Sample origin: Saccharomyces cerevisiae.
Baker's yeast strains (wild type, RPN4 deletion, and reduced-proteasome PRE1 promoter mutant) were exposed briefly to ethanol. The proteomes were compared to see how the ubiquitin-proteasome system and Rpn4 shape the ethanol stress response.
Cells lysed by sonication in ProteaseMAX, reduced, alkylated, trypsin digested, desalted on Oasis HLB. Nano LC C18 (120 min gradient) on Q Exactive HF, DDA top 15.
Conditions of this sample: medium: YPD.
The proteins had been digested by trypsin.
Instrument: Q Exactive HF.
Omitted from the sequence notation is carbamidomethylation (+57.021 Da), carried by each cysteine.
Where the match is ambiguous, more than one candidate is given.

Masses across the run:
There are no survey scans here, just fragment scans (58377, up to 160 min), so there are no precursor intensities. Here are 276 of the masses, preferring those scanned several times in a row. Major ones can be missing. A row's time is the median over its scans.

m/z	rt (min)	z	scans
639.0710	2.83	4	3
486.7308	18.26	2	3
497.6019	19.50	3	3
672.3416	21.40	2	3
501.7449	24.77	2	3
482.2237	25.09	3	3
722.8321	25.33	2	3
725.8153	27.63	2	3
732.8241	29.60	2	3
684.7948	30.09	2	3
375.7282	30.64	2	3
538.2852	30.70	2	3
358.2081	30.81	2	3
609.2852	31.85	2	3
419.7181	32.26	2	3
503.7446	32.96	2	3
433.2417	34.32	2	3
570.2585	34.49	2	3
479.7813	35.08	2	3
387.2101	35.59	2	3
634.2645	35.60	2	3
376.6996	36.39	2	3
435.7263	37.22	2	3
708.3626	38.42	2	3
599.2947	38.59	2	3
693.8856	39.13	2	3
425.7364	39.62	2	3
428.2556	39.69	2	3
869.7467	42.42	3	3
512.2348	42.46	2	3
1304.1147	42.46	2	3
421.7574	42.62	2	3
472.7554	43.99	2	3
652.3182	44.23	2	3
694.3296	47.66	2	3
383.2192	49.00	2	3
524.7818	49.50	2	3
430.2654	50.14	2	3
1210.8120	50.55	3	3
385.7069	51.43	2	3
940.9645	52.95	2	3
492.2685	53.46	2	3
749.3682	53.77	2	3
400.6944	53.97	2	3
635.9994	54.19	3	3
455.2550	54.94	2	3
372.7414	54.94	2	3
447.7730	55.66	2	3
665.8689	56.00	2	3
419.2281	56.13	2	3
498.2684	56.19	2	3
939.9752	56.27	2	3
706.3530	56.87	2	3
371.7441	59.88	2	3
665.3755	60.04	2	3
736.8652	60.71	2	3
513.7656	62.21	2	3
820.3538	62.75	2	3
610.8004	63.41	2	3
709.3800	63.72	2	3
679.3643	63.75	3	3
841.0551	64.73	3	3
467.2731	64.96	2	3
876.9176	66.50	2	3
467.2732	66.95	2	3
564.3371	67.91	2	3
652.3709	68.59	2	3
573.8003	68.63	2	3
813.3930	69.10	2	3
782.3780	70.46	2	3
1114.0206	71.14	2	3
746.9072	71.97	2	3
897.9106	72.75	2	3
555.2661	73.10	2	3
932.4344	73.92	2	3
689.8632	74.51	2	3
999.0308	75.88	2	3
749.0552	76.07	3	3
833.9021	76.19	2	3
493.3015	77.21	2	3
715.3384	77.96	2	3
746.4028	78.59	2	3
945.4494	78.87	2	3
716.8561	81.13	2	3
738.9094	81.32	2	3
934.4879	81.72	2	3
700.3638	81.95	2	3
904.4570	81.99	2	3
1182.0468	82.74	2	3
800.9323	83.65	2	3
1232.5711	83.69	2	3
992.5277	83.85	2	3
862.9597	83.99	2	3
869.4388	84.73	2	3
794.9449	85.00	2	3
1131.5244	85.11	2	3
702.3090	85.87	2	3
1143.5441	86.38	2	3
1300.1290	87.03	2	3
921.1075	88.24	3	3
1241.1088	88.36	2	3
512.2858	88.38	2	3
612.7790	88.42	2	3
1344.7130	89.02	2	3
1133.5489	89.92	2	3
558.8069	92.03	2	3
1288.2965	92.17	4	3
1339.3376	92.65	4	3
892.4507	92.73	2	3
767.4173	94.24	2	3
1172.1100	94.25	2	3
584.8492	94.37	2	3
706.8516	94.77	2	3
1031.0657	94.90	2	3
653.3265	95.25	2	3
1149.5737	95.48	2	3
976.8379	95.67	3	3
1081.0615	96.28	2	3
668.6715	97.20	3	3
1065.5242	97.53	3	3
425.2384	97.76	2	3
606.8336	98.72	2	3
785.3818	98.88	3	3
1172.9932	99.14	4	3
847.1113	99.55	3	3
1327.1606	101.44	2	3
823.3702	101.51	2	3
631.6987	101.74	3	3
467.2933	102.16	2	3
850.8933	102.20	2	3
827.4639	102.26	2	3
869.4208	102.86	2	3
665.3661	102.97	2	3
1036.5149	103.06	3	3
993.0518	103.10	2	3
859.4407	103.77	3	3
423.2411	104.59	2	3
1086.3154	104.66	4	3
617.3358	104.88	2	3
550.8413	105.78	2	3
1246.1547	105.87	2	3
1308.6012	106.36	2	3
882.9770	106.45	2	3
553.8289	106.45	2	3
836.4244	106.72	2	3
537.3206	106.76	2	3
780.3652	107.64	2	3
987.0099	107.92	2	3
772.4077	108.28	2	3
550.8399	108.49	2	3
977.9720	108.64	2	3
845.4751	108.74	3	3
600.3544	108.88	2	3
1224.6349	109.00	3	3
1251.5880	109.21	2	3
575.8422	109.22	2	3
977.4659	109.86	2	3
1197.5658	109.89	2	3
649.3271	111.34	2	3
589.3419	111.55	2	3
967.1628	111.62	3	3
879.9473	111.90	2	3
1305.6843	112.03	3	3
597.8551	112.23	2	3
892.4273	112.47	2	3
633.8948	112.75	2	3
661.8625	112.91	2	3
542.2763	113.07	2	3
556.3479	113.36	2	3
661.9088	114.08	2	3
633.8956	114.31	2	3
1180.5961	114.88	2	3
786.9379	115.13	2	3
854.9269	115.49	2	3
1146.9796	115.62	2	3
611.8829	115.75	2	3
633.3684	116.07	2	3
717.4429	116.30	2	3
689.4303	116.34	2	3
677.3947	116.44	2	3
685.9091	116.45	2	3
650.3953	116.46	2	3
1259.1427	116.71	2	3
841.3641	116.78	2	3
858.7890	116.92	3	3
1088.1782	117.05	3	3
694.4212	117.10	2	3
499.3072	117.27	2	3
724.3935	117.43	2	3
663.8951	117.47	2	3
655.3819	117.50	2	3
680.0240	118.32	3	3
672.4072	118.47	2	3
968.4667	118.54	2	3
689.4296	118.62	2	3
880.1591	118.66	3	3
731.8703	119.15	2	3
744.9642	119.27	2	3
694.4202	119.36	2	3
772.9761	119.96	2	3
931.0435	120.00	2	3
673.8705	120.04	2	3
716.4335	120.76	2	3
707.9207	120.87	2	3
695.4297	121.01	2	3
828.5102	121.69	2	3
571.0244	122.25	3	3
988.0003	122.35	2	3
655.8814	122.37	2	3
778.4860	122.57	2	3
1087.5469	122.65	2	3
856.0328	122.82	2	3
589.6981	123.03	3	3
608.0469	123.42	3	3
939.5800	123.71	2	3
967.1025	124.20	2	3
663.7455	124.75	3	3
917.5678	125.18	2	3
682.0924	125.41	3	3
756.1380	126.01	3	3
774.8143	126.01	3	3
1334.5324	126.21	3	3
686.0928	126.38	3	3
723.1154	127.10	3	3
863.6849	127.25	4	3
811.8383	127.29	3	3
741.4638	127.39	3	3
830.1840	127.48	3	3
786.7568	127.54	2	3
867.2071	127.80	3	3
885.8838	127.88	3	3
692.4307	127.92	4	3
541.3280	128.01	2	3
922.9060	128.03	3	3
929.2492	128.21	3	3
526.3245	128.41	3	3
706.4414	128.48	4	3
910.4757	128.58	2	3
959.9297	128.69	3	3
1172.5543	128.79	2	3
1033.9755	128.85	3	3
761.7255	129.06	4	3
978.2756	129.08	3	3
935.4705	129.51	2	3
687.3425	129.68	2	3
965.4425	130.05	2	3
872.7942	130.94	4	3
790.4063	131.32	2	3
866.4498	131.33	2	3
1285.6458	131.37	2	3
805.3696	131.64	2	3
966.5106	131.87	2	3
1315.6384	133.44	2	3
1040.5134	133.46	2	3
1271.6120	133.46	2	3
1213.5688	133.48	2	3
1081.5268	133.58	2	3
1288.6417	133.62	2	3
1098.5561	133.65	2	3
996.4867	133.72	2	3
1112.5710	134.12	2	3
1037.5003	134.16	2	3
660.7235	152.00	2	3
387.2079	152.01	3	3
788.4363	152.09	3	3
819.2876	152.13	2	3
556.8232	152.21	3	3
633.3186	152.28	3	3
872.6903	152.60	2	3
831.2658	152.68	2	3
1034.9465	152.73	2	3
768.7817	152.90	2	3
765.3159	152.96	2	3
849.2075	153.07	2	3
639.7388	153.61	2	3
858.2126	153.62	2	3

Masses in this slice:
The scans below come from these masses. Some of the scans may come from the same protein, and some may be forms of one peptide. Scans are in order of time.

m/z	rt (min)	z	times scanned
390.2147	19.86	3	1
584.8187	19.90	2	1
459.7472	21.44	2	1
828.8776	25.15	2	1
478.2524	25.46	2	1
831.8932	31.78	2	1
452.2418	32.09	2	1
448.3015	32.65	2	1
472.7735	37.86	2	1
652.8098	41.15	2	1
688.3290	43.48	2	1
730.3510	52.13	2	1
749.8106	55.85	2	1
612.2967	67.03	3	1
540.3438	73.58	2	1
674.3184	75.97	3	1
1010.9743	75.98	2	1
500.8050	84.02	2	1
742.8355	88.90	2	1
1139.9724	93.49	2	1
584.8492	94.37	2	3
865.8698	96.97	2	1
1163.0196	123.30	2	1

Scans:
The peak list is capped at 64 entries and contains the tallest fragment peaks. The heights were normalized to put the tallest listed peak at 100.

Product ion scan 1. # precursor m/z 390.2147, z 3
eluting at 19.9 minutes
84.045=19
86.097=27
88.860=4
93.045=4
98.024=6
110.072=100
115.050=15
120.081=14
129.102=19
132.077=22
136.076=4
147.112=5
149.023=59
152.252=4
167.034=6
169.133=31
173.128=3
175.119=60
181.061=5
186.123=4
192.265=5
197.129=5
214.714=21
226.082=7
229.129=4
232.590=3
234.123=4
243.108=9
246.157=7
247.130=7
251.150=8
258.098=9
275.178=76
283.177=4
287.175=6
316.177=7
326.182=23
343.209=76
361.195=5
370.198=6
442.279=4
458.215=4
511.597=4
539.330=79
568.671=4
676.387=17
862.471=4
Labelled peaks: 175.119: y1, 246.157: y2, 343.209: y3, 442.279: y4, 539.330: y5, 676.387: y6, 243.108: b2, 247.130: b4(2+), 229.129: y2-NH3, 326.182: y3-NH3, 226.082: b2-NH3, 169.133: int(PV-CO), 197.129: int(PV), 251.150: int(LH), 84.045: Q-NH3 immonium, 86.097: L/I immonium, 110.072: H immonium
Proposed peptide: NQLHHPVPAR
Match probability: 0.99
From: Protein phosphatase type 2A regulatory subunit RTS3 (RTS3, P53289)

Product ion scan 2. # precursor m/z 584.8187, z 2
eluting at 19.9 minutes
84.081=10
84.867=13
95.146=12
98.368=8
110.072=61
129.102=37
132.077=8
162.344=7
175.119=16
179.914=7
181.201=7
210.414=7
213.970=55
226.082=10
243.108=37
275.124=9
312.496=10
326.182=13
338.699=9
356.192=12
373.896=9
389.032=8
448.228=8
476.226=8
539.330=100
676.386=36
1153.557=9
The same neutral mass as scan 1, in a different charge state and at about the same time. Recurring here: scan 1's b2, y1, y5 and y6.
Labelled peaks: 175.119: y1, 539.330: y5, 676.386: y6, 338.699: y6(2+), 243.108: b2, 356.192: b3, 326.182: y3-NH3, 226.082: b2-NH3, 476.226: b4-NH3, 275.124: int(HH), 110.072: H immonium
Proposed peptide: NQLHHPVPAR
Match probability: 0.99
From: Protein phosphatase type 2A regulatory subunit RTS3 (RTS3, P53289)

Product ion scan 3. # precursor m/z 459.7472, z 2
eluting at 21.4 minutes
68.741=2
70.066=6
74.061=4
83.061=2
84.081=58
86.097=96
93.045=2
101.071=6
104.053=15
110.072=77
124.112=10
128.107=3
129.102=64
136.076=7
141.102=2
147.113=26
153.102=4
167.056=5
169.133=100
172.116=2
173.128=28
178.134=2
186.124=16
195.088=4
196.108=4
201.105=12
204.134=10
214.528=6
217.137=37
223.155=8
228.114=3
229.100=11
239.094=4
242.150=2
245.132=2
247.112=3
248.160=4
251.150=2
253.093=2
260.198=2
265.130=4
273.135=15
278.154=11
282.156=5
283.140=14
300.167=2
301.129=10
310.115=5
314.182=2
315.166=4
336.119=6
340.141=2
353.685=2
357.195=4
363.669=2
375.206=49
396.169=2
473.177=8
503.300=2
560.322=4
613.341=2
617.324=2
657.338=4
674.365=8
Labelled peaks: 147.113: y1, 278.154: y2, 375.206: y3, 503.300: y4, 560.322: y5, 674.365: y6, 245.132: b2, 129.102: y1-H2O, 357.195: y3-H2O, 657.338: y6-NH3, 217.137: a2, 300.167: int(NGK), 70.066: P immonium, 84.081: K-NH3 immonium, 86.097: L/I immonium, 104.053: M immonium
Proposed peptide: LMNGKPMK
Match probability: 0.99
From: Plasma membrane ATPase 1 (PMA1, P05030)

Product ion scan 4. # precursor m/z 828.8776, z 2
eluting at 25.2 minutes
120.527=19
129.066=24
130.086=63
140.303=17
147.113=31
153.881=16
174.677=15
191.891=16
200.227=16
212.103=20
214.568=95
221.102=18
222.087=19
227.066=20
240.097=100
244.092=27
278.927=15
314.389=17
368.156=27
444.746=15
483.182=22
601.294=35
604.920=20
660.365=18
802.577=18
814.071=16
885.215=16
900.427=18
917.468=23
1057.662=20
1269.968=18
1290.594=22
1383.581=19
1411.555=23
Labelled peaks: 147.113: y1, 660.365: y5, 917.468: y7, 240.097: b2, 368.156: b3, 483.182: b4, 130.086: y1-NH3, 222.087: b2-H2O, 212.103: a2, 244.092: int(QD)
Proposed peptide: [Gln->pyro-Glu]-QQQDQEQEREEVK
Match probability: 0.99
From: tRNA (carboxymethyluridine(34)-5-O)-methyltransferase (TRM9, P49957)

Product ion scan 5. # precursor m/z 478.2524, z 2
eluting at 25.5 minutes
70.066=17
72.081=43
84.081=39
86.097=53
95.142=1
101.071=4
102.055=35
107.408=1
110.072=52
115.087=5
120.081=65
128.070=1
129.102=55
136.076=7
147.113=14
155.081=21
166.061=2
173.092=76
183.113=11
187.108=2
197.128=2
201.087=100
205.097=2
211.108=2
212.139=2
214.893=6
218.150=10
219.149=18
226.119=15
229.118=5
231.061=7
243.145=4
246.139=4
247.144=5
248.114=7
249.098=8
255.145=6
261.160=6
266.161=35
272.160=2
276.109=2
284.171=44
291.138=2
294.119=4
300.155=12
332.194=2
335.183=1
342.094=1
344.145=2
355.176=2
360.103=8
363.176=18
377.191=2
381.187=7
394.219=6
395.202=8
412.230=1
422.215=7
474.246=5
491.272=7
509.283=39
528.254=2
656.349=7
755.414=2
Labelled peaks: 147.113: y1, 284.171: y2, 412.230: y3, 509.283: y4, 255.145: y4(2+), 656.349: y5, 755.414: y6, 201.087: b2, 300.155: b3, 129.102: y1-H2O, 266.161: y2-H2O, 394.219: y3-H2O, 395.202: y3-NH3, 491.272: y4-H2O, 173.092: a2, 272.160: a3, 211.108: int(EV-H2O), 219.149: int(VF-CO), 226.119: int(PQ), 229.118: int(EV), 247.144: int(VF), 363.176: int(PQH), 70.066: P immonium, 72.081: V immonium, 84.081: K-NH3 immonium, 101.071: Q immonium, 102.055: E immonium, 110.072: H immonium, 120.081: F immonium
Proposed peptide: AEVFPQHK
Match probability: 0.99
From: Plasma membrane ATPase 1 (PMA1, P05030) (or a close relative)

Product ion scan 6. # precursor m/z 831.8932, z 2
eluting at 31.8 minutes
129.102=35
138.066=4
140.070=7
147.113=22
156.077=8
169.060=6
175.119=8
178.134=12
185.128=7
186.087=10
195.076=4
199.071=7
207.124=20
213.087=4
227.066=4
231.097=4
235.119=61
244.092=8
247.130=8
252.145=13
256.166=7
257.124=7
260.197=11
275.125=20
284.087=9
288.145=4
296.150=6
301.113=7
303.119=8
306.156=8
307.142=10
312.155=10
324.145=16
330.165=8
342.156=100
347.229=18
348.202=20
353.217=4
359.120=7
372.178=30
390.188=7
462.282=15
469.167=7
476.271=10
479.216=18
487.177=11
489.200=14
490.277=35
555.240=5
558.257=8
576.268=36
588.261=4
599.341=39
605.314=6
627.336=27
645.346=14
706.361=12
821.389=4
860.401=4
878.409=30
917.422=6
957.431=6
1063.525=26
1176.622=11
Labelled peaks: 175.119: y1, 186.087: b2, 301.113: b3, 487.177: b5, 169.060: b2-NH3, 284.087: b3-NH3, 469.167: b5-H2O
Proposed peptide: NADDAHTIPESHLSR
Match probability: 0.90
From: Glycerol uptake/efflux facilitator protein (FPS1, P23900)

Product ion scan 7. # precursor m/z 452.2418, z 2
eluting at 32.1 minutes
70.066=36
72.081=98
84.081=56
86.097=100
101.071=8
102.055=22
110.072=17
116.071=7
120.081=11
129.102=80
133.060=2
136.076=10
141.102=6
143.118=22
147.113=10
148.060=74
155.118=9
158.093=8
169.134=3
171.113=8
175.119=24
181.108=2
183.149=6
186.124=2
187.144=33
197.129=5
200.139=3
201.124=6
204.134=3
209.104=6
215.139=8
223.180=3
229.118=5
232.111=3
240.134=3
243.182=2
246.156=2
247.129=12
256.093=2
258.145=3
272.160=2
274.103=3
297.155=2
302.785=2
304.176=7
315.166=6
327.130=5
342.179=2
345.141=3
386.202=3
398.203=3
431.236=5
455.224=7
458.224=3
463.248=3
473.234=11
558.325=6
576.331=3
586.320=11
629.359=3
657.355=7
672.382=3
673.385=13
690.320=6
Labelled peaks: 148.060: y1, 247.129: y2, 200.139: b2, 315.166: b3, 473.234: b5, 586.320: b6, 657.355: b7, 229.118: y2-H2O, 297.155: b3-H2O, 398.203: b4-H2O, 455.224: b5-H2O, 558.325: a6, 629.359: a7, 143.118: int(GI-CO), 171.113: int(GI), 256.093: int(DTG-H2O), 272.160: int(TGI), 274.103: int(DTG), 345.141: int(ADTG), 72.081: V immonium, 84.081: K-NH3 immonium, 86.097: L/I immonium, 102.055: E immonium
Proposed peptide: KADTGIAVE
Match probability: 0.99
From: Plasma membrane ATPase 1 (PMA1, P05030) (or a close relative)

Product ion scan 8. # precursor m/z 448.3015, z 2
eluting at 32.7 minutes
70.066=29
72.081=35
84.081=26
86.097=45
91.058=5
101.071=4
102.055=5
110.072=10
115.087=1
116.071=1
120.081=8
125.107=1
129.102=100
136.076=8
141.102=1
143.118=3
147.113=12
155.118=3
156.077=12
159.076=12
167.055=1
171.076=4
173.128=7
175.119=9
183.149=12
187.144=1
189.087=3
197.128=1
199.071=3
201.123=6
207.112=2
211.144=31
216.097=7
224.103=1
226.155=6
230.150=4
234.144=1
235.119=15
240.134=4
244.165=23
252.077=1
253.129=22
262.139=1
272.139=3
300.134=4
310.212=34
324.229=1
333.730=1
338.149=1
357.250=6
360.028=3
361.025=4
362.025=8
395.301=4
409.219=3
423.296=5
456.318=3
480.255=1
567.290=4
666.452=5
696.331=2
Labelled peaks: 147.113: y1, 244.165: y2, 357.250: y3, 456.318: y4, 666.452: y6, 333.730: y6(2+), 230.150: b2, 129.102: y1-H2O, 226.155: y2-H2O, 310.212: int(PLV), 423.296: int(PLVL), 70.066: P immonium, 72.081: V immonium, 84.081: K-NH3 immonium, 86.097: L/I immonium
Proposed peptide: TKPLVLPK
Match probability: 0.95
From: Protein disulfide isomerase MPD2 (MPD2, Q99316)

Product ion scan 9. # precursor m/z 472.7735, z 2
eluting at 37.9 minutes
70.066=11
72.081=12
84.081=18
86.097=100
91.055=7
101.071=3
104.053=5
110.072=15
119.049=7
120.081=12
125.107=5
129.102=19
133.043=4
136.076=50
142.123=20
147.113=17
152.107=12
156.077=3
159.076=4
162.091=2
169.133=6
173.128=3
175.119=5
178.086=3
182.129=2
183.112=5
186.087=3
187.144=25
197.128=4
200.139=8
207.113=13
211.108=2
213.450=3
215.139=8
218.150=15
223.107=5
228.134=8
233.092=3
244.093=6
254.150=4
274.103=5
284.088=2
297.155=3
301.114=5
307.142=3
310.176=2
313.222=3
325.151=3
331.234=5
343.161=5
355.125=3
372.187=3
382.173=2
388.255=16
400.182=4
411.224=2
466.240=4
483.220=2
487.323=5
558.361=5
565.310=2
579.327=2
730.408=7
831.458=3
Labelled peaks: 147.113: y1, 218.150: y2, 331.234: y3, 388.255: y4, 487.323: y5, 558.361: y6, 730.408: y8, 831.458: y9, 215.139: b2, 129.102: y1-H2O, 200.139: y2-H2O, 313.222: y3-H2O, 197.128: b2-H2O, 254.150: b3-H2O, 187.144: a2, 159.076: int(TG), 228.134: int(AVG), 244.093: int(GDA), 274.103: int(TGD), 343.161: int(GDAV), 72.081: V immonium, 84.081: K-NH3 immonium, 86.097: L/I immonium
Proposed peptide: LTGDAVGIAK
Match probability: 0.99
From: Plasma membrane ATPase 1 (PMA1, P05030) (or a close relative)

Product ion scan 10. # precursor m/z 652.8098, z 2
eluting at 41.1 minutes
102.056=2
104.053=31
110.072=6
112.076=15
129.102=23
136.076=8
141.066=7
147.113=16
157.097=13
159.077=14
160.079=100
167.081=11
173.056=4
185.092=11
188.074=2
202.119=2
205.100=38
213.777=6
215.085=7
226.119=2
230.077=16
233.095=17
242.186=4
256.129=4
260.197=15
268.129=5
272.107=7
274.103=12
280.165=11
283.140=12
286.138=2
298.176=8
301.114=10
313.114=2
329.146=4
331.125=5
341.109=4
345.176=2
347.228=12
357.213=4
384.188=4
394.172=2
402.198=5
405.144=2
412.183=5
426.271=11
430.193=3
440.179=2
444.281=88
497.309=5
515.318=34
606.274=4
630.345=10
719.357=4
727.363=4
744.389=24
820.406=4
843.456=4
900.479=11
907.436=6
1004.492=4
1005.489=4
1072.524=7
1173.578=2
Labelled peaks: 147.113: y1, 260.197: y2, 347.228: y3, 444.281: y4, 515.318: y5, 630.345: y6, 744.389: y7, 843.456: y8, 900.479: y9, 1072.524: y11, 1173.578: y12, 233.095: b2, 405.144: b4, 129.102: y1-H2O, 242.186: y2-H2O, 426.271: y4-H2O, 497.309: y5-H2O, 727.363: y7-NH3, 215.085: b2-H2O, 272.107: b3-H2O, 205.100: a2, 141.066: int(TG-H2O), 157.097: int(GV), 159.077: int(TG), 167.081: int(PS-H2O), 173.056: int(GD), 185.092: int(PS), 230.077: int(ND), 256.129: int(APS), 274.103: int(TGD), 280.165: int(PSL-H2O), 298.176: int(PSL), 301.114: int(NDA), 329.146: int(VND), 331.125: int(TGDG), 104.053: M immonium
Proposed peptide: MTGDGVNDAPSLK
Match probability: 0.99
From: Plasma membrane ATPase 1 (PMA1, P05030) (or a close relative)

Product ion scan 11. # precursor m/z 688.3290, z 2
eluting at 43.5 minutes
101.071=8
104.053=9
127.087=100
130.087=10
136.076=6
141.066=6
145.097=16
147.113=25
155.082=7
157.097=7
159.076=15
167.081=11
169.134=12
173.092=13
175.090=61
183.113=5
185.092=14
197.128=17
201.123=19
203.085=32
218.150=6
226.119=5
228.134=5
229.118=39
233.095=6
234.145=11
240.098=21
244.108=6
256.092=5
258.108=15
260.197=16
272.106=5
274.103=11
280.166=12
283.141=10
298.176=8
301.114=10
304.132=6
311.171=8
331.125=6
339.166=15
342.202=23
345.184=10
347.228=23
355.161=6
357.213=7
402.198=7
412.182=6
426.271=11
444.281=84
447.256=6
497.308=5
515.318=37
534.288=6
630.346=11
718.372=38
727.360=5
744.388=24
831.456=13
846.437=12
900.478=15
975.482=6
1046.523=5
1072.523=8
Relative to scan 10, this peptide measures about 71.04 Da heavier. The peaks in common include scan 10's y2, y3, y4, y5, y6, y7, y9 and y11. Shifted by that mass: that scan's b2 to 304.132 (b3 here).
Labelled peaks: 147.113: y1, 260.197: y2, 347.228: y3, 444.281: y4, 515.318: y5, 630.346: y6, 744.388: y7, 900.478: y9, 1072.523: y11, 203.085: b2, 304.132: b3, 130.087: y1-NH3, 426.271: y4-H2O, 497.308: y5-H2O, 727.360: y7-NH3, 175.090: a2, 256.092: int(TGD-H2O), 274.103: int(TGD), 280.166: int(PSL-H2O), 298.176: int(PSL), 301.114: int(NDA), 331.125: int(TGDG), 104.053: M immonium
Proposed peptide: AMTGDGVNDAPSLK
Match probability: 0.99
From: Plasma membrane ATPase 1 (PMA1, P05030) (or a close relative)

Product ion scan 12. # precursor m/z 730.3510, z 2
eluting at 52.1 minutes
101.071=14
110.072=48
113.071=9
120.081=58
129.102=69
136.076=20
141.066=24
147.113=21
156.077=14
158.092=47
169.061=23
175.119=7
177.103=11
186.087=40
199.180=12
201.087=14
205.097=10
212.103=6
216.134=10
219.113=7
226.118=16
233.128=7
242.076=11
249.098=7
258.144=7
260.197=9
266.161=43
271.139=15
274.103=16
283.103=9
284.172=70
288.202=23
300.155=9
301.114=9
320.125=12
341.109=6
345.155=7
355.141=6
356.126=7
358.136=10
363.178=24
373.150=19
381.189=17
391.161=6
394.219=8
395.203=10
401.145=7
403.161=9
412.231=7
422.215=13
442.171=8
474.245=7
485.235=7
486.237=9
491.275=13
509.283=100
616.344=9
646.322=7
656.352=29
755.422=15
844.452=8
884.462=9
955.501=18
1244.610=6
Against scan 5, the neutral mass is about 504.20 Da heavier. The peaks in common include that scan's y1, y2, y3, y4, y5 and y6.
Labelled peaks: 147.113: y1, 284.172: y2, 412.231: y3, 509.283: y4, 656.352: y5, 755.422: y6, 884.462: y7, 955.501: y8, 186.087: b2, 301.114: b3, 358.136: b4, 129.102: y1-H2O, 266.161: y2-H2O, 394.219: y3-H2O, 395.203: y3-NH3, 491.275: y4-H2O, 169.061: b2-NH3, 283.103: b3-H2O, 341.109: b4-NH3, 158.092: a2, 177.103: int(GF-CO), 201.087: int(AE), 205.097: int(GF), 219.113: int(FA), 226.118: int(PQ), 300.155: int(AEV), 320.125: int(DGF), 363.178: int(PQH), 391.161: int(ADGF), 101.071: Q immonium, 110.072: H immonium, 120.081: F immonium
Proposed peptide: NADGFAEVFPQHK
Match probability: 0.99
From: Plasma membrane ATPase 1 (PMA1, P05030) (or a close relative)

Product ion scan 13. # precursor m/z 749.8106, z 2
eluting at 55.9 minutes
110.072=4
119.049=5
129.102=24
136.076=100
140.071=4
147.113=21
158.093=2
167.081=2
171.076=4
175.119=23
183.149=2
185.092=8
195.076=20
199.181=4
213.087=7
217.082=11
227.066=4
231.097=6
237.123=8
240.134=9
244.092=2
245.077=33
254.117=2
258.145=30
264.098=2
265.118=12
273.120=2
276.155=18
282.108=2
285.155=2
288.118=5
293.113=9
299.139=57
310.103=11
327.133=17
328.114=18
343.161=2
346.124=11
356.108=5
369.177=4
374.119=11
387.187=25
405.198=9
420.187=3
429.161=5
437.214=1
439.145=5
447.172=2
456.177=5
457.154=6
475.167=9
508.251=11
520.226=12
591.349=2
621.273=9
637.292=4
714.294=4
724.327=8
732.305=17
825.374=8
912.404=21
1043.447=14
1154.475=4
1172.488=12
Labelled peaks: 175.119: y1, 437.214: y3, 508.251: y4, 637.292: y5, 724.327: y6, 825.374: y7, 912.404: y8, 1043.447: y9, 1172.488: y10, 327.133: b2, 456.177: b3, 158.093: y1-NH3, 273.120: y2-NH3, 420.187: y3-NH3, 1154.475: y10-H2O, 299.139: a2, 217.082: int(SE), 265.118: int(YE-CO), 288.118: int(SEA), 293.113: int(YE), 136.076: Y immonium
Proposed peptide: YYEMSTSEAFDR
Match probability: 0.99
From: Plasma membrane ATPase 1 (PMA1, P05030)

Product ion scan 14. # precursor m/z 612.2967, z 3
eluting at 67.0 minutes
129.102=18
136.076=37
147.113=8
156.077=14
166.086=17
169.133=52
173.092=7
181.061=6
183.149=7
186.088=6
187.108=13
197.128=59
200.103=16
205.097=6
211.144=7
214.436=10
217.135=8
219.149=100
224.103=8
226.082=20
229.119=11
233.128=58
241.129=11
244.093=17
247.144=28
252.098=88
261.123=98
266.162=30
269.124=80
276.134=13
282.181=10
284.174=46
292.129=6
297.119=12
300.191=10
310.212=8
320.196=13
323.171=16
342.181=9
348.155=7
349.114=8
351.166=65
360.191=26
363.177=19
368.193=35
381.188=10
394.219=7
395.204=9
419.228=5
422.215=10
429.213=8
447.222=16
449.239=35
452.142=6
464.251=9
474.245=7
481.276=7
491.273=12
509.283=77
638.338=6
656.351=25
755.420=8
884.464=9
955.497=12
Relative to scan 12, this peptide measures about 375.18 Da heavier. Shared peaks include scan 12's y1, y2, y4, y5, y6, y7 and y8.
Labelled peaks: 147.113: y1, 284.174: y2, 509.283: y4, 656.351: y5, 755.420: y6, 884.464: y7, 955.497: y8, 247.144: b2, 129.102: y1-H2O, 266.162: y2-H2O, 394.219: y3-H2O, 395.204: y3-NH3, 491.273: y4-H2O, 219.149: a2, 244.093: int(ADG), 276.134: int(GFA), 348.155: int(FAE), 363.177: int(PQH), 447.222: int(FAEV)
Proposed peptide: FVENADGFAEVFPQHK
Match probability: 0.99
From: Plasma membrane ATPase 1 (PMA1, P05030) (or a close relative)

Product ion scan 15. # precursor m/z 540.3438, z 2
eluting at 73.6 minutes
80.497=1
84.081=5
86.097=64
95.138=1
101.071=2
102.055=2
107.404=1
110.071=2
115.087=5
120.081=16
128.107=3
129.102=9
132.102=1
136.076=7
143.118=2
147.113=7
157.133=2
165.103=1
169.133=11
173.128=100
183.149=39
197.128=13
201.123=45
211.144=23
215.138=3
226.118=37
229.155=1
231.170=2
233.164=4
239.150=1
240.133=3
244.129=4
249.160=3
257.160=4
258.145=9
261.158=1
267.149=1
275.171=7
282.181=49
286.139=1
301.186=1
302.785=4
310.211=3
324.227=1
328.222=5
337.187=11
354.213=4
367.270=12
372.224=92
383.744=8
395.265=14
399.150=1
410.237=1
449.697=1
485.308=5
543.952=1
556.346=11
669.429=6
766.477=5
Labelled peaks: 147.113: y1, 275.171: y2, 372.224: y3, 485.308: y4, 556.346: y5, 669.429: y6, 766.477: y7, 383.744: y7(2+), 201.123: b2, 129.102: y1-H2O, 257.160: y2-H2O, 258.145: y2-NH3, 354.213: y3-H2O, 173.128: a2, 183.149: int(LP-CO), 211.144: int(LP), 226.118: int(PQ), 282.181: int(PIA), 324.227: int(ILP), 395.265: int(LPIA), 410.237: int(AIPQ), 84.081: K-NH3 immonium, 86.097: L/I immonium, 101.071: Q immonium
Proposed peptide: SILPIAIPQK
Match probability: 0.99
From: Maintenance of telomere capping protein 1 (MTC1, P47018)

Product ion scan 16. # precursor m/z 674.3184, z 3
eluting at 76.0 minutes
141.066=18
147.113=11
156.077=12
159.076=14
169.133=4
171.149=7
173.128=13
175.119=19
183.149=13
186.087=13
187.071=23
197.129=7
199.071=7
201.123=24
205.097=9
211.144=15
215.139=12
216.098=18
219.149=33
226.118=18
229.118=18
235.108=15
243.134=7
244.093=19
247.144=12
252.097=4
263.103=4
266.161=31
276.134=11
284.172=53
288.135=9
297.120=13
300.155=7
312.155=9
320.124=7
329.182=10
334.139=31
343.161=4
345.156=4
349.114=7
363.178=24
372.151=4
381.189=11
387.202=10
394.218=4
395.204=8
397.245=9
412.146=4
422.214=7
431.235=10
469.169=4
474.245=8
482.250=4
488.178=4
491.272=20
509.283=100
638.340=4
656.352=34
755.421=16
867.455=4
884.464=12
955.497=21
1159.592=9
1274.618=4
Against scan 14, the neutral mass is about 186.07 Da heavier. The peaks in common include scan 14's y1, y2, y4, y5, y6, y7 and y8.
Labelled peaks: 147.113: y1, 284.172: y2, 509.283: y4, 656.352: y5, 755.421: y6, 884.464: y7, 955.497: y8, 1159.592: y10, 1274.618: y11, 187.071: b2, 334.139: b3, 266.161: y2-H2O, 394.218: y3-H2O, 395.204: y3-NH3, 491.272: y4-H2O, 159.076: a2, 244.093: int(ADG), 276.134: int(GFA), 300.155: int(AEV), 320.124: int(DGF), 343.161: int(VEN), 363.178: int(PQH)
Proposed peptide: ADFVENADGFAEVFPQHK
Match probability: 0.99
From: Plasma membrane ATPase 1 (PMA1, P05030) (or a close relative)

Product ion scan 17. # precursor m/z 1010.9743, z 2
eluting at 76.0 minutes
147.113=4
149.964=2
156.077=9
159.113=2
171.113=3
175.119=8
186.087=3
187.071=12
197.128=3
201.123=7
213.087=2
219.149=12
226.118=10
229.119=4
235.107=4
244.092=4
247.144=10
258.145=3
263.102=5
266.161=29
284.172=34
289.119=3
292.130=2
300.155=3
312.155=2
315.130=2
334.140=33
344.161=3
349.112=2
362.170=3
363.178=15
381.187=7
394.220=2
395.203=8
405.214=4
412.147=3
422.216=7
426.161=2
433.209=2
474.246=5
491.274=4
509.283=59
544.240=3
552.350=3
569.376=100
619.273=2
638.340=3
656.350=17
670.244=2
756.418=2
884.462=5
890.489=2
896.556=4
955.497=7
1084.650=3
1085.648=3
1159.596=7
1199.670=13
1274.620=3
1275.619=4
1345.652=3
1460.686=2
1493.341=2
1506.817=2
The same neutral mass as scan 16, at another charge and at about the same time. The peaks in common include scan 16's y1, y2, y4, y5, y7, y8, y10 and y11.
Labelled peaks: 147.113: y1, 284.172: y2, 509.283: y4, 656.350: y5, 884.462: y7, 955.497: y8, 1159.596: y10, 1274.620: y11, 1345.652: y12, 187.071: b2, 334.140: b3, 433.209: b4, 266.161: y2-H2O, 394.220: y3-H2O, 395.203: y3-NH3, 491.274: y4-H2O, 544.240: b5-H2O, 405.214: a4, 244.092: int(ADG), 300.155: int(AEV), 315.130: int(ENA), 362.170: int(DFV), 363.178: int(PQH), 1275.619: y11 13C
Proposed peptide: ADFVENADGFAEVFPQHK
Match probability: 0.99
From: Plasma membrane ATPase 1 (PMA1, P05030) (or a close relative)

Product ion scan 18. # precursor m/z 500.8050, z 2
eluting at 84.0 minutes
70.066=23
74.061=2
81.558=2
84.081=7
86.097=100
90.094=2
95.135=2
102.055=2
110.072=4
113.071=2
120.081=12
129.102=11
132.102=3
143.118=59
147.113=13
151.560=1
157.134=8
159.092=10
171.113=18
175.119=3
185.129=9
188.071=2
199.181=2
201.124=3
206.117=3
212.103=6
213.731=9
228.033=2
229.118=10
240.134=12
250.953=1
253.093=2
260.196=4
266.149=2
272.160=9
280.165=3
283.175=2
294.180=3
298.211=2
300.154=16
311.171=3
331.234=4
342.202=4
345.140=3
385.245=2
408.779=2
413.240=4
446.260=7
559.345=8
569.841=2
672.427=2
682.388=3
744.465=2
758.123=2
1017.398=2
Labelled peaks: 147.113: y1, 260.196: y2, 331.234: y3, 446.260: y4, 559.345: y5, 672.427: y6, 171.113: b2, 129.102: y1-H2O, 240.134: b3-H2O, 311.171: b4-H2O, 143.118: a2, 157.134: int(AI-CO), 185.129: int(AI), 201.124: int(LS), 229.118: int(ID), 272.160: int(LSA), 298.211: int(AII), 300.154: int(IDA), 342.202: int(IID), 385.245: int(LSAI), 413.240: int(AIID), 84.081: K-NH3 immonium, 86.097: L/I immonium
Proposed peptide: GLSAIIDALK
Match probability: 0.99
From: Plasma membrane ATPase 1 (PMA1, P05030) (or a close relative)

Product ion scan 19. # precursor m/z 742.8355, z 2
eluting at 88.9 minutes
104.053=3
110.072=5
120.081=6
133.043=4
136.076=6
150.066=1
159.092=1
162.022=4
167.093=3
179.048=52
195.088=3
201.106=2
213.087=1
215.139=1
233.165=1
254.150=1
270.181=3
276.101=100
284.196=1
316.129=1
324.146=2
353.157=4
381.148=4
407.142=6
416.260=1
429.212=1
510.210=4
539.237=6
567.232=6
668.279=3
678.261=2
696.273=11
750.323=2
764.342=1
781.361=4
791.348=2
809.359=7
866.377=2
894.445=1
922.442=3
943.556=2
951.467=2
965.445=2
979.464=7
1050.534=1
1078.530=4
Labelled peaks: 179.048: y1, 276.101: y2, 407.142: y3, 381.148: b4, 567.232: b5, 696.273: b6, 809.359: b7, 922.442: b8, 979.464: b9, 1078.530: b10, 678.261: b6-H2O, 791.348: b7-H2O, 353.157: a4, 539.237: a5, 668.279: a6, 781.361: a7, 894.445: a8, 951.467: a9, 1050.534: a10, 167.093: int(GH-CO), 195.088: int(GH), 270.181: int(LGV), 284.196: int(ILG), 316.129: int(WE), 324.146: int(HW), 429.212: int(WEI), 510.210: int(EGHW), 104.053: M immonium, 110.072: H immonium, 133.043: C(cam) immonium, 159.092: W immonium
Proposed peptide: GEGHWEILGVMPC
Match probability: 0.99
From: Plasma membrane ATPase 1 (PMA1, P05030) (or a close relative)

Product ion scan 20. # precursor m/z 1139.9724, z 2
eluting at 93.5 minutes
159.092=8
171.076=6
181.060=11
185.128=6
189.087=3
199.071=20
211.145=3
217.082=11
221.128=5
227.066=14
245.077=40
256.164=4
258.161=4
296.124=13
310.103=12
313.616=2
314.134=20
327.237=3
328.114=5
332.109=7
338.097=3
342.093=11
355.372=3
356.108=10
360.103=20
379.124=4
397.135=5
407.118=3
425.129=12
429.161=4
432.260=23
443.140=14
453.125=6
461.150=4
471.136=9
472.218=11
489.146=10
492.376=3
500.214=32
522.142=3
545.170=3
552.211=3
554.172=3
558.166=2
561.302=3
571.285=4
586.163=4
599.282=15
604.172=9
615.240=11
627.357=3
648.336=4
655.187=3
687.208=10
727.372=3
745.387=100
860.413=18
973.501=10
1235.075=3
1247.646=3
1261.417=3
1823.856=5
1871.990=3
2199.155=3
Labelled peaks: 432.260: y3, 561.302: y4, 648.336: y5, 745.387: y6, 860.413: y7, 973.501: y8, 217.082: b2, 461.150: b4, 727.372: y6-H2O, 199.071: b2-H2O, 328.114: b3-H2O, 443.140: b4-H2O, 687.208: b6-H2O, 189.087: a2, 296.124: int(PSE-H2O), 314.134: int(PSE), 332.109: int(SED), 342.093: int(DED-H2O), 360.103: int(DED), 429.161: int(DPSE), 489.146: int(EDED), 500.214: int(PSEW), 599.282: int(PSEWV), 159.092: W immonium
Proposed peptide: ESEDEDEDDEIIDPSEWVK
Match probability: 0.90
From: Maintenance of telomere capping protein 1 (MTC1, P47018)

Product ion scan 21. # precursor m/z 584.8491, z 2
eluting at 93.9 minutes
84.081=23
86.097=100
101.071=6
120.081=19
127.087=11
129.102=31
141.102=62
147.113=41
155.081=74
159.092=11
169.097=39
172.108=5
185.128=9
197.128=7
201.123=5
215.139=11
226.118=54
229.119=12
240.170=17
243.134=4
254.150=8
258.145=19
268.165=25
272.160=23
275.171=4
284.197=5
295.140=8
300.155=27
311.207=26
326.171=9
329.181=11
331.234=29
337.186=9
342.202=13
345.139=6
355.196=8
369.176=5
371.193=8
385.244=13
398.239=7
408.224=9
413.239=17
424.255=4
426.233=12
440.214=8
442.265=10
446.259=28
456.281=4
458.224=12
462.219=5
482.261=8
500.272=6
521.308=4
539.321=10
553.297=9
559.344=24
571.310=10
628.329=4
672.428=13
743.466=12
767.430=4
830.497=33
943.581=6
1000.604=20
Relative to scan 18, this peptide measures about 168.09 Da heavier. Shared peaks include that scan's y1, y3, y4, y5 and y6.
Labelled peaks: 147.113: y1, 331.234: y3, 446.259: y4, 559.344: y5, 672.428: y6, 743.466: y7, 830.497: y8, 943.581: y9, 1000.604: y10, 169.097: b2, 226.118: b3, 426.233: b5, 129.102: y1-H2O, 408.224: b5-H2O, 141.102: a2, 398.239: a5, 127.087: int(PG-CO), 155.081: int(PG), 185.128: int(AI), 201.123: int(LS), 229.119: int(ID), 254.150: int(LSA-H2O), 258.145: int(GLS), 268.165: int(PGL), 272.160: int(LSA), 300.155: int(IDA), 329.181: int(GLSA), 342.202: int(IID), 355.196: int(PGLS), 385.244: int(LSAI), 413.239: int(AIID), 539.321: int(PGLSAI), 84.081: K-NH3 immonium, 86.097: L/I immonium
Proposed peptide: APGLSAIIDALK
Match probability: 0.99
From: Plasma membrane ATPase 1 (PMA1, P05030) (or a close relative)

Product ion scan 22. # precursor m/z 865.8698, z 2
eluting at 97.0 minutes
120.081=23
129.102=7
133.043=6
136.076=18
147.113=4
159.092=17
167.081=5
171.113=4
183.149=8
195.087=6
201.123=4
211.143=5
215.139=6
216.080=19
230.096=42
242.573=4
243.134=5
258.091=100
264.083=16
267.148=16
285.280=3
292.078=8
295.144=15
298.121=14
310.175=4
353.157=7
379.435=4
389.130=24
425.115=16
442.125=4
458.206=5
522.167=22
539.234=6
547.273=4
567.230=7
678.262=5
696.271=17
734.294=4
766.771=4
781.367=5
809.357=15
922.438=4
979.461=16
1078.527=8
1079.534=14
Compared with scan 19, this peptide measures about 246.07 Da heavier. The peaks in common include scan 19's b5, b6, b7, b8, b9 and b10. Moved by the same mass: that scan's y1 to 425.115 (y3 here), y2 to 522.167 (y4 here).
Labelled peaks: 425.115: y3, 522.167: y4, 567.230: b5, 696.271: b6, 809.357: b7, 922.438: b8, 979.461: b9, 1078.527: b10, 678.262: b6-H2O, 539.234: a5, 389.130: int(MPC), 133.043: C(cam) immonium, 159.092: W immonium
Proposed peptide: GEGHWEILGVMPCMD
Match probability: 0.99
From: Plasma membrane ATPase 1 (PMA1, P05030) (or a close relative)

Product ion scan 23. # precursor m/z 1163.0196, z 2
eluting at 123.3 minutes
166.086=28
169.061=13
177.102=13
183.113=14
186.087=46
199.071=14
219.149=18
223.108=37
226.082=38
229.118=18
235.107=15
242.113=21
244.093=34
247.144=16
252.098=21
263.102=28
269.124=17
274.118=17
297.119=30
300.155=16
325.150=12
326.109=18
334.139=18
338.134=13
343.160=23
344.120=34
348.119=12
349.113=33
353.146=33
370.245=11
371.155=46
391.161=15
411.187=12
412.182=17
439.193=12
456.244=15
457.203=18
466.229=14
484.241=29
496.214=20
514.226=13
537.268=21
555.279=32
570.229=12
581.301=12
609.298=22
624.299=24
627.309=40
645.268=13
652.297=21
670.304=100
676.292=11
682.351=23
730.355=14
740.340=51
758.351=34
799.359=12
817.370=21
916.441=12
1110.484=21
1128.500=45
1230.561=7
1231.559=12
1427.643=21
Labelled peaks: 166.086: y1, 223.108: y2, 338.134: y3, 627.309: b8, 758.351: b9, 1128.500: b13, 1427.643: b16, 391.161: y4-H2O, 609.298: b8-H2O, 740.340: b9-H2O, 1110.484: b13-H2O, 730.355: a9, 242.113: int(PGS), 244.093: int(ADG), 300.155: int(LAD), 325.150: int(VEN-H2O), 334.139: int(ADF), 343.160: int(VEN), 371.155: int(PGSE), 484.241: int(PGSEL), 555.279: int(PGSELA)
Proposed peptide: LGLGGGGDMPGSELADFVENADGF
Match probability: 0.90
From: Plasma membrane ATPase 1 (PMA1, P05030) (or a close relative)

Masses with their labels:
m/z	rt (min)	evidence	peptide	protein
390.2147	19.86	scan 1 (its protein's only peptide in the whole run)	NQLHHPVPAR	RTS3 (rests on one peptide)
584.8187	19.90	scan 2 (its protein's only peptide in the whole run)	NQLHHPVPAR	RTS3 (rests on one peptide)
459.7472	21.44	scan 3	LMNGKPMK	PMA1
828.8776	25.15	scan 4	[Gln->pyro-Glu]-QQQDQEQEREEVK	TRM9
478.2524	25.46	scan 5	AEVFPQHK	PMA1 (or a close relative)
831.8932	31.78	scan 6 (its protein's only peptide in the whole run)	NADDAHTIPESHLSR	FPS1 (rests on one peptide)
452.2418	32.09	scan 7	KADTGIAVE	PMA1 (or a close relative)
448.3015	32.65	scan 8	TKPLVLPK	MPD2
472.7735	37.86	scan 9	LTGDAVGIAK	PMA1 (or a close relative)
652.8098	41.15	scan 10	MTGDGVNDAPSLK	PMA1 (or a close relative)
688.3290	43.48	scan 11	AMTGDGVNDAPSLK	PMA1 (or a close relative)
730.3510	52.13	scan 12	NADGFAEVFPQHK	PMA1 (or a close relative)
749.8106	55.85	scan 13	YYEMSTSEAFDR	PMA1
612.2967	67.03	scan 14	FVENADGFAEVFPQHK	PMA1 (or a close relative)
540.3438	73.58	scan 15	SILPIAIPQK	MTC1
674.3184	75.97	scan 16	ADFVENADGFAEVFPQHK	PMA1 (or a close relative)
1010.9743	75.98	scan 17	ADFVENADGFAEVFPQHK	PMA1 (or a close relative)
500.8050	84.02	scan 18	GLSAIIDALK	PMA1 (or a close relative)
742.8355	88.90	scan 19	GEGHWEILGVMPC	PMA1 (or a close relative)
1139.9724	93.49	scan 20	ESEDEDEDDEIIDPSEWVK	MTC1
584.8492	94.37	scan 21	APGLSAIIDALK	PMA1 (or a close relative)
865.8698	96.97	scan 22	GEGHWEILGVMPCMD	PMA1 (or a close relative)
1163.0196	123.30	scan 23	LGLGGGGDMPGSELADFVENADGF	PMA1 (or a close relative)

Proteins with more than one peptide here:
- Scans 3, 5, 7, 9, 10, 11, 12, 13, 14, 16, 17, 18, 19, 21, 22 and 23: 15 peptides of Plasma membrane ATPase 1 (PMA1, P05030). These scans cover residues 520-534, 557-566, 584-615, 630-652, 668-679 and 873-892 of its 918 residues. 13 of the peptides could also come from a close relative.
- Scans 15 and 20: 2 peptides of Maintenance of telomere capping protein 1 (MTC1, P47018). These scans cover residues 351-360 and 435-453 of its 478 residues.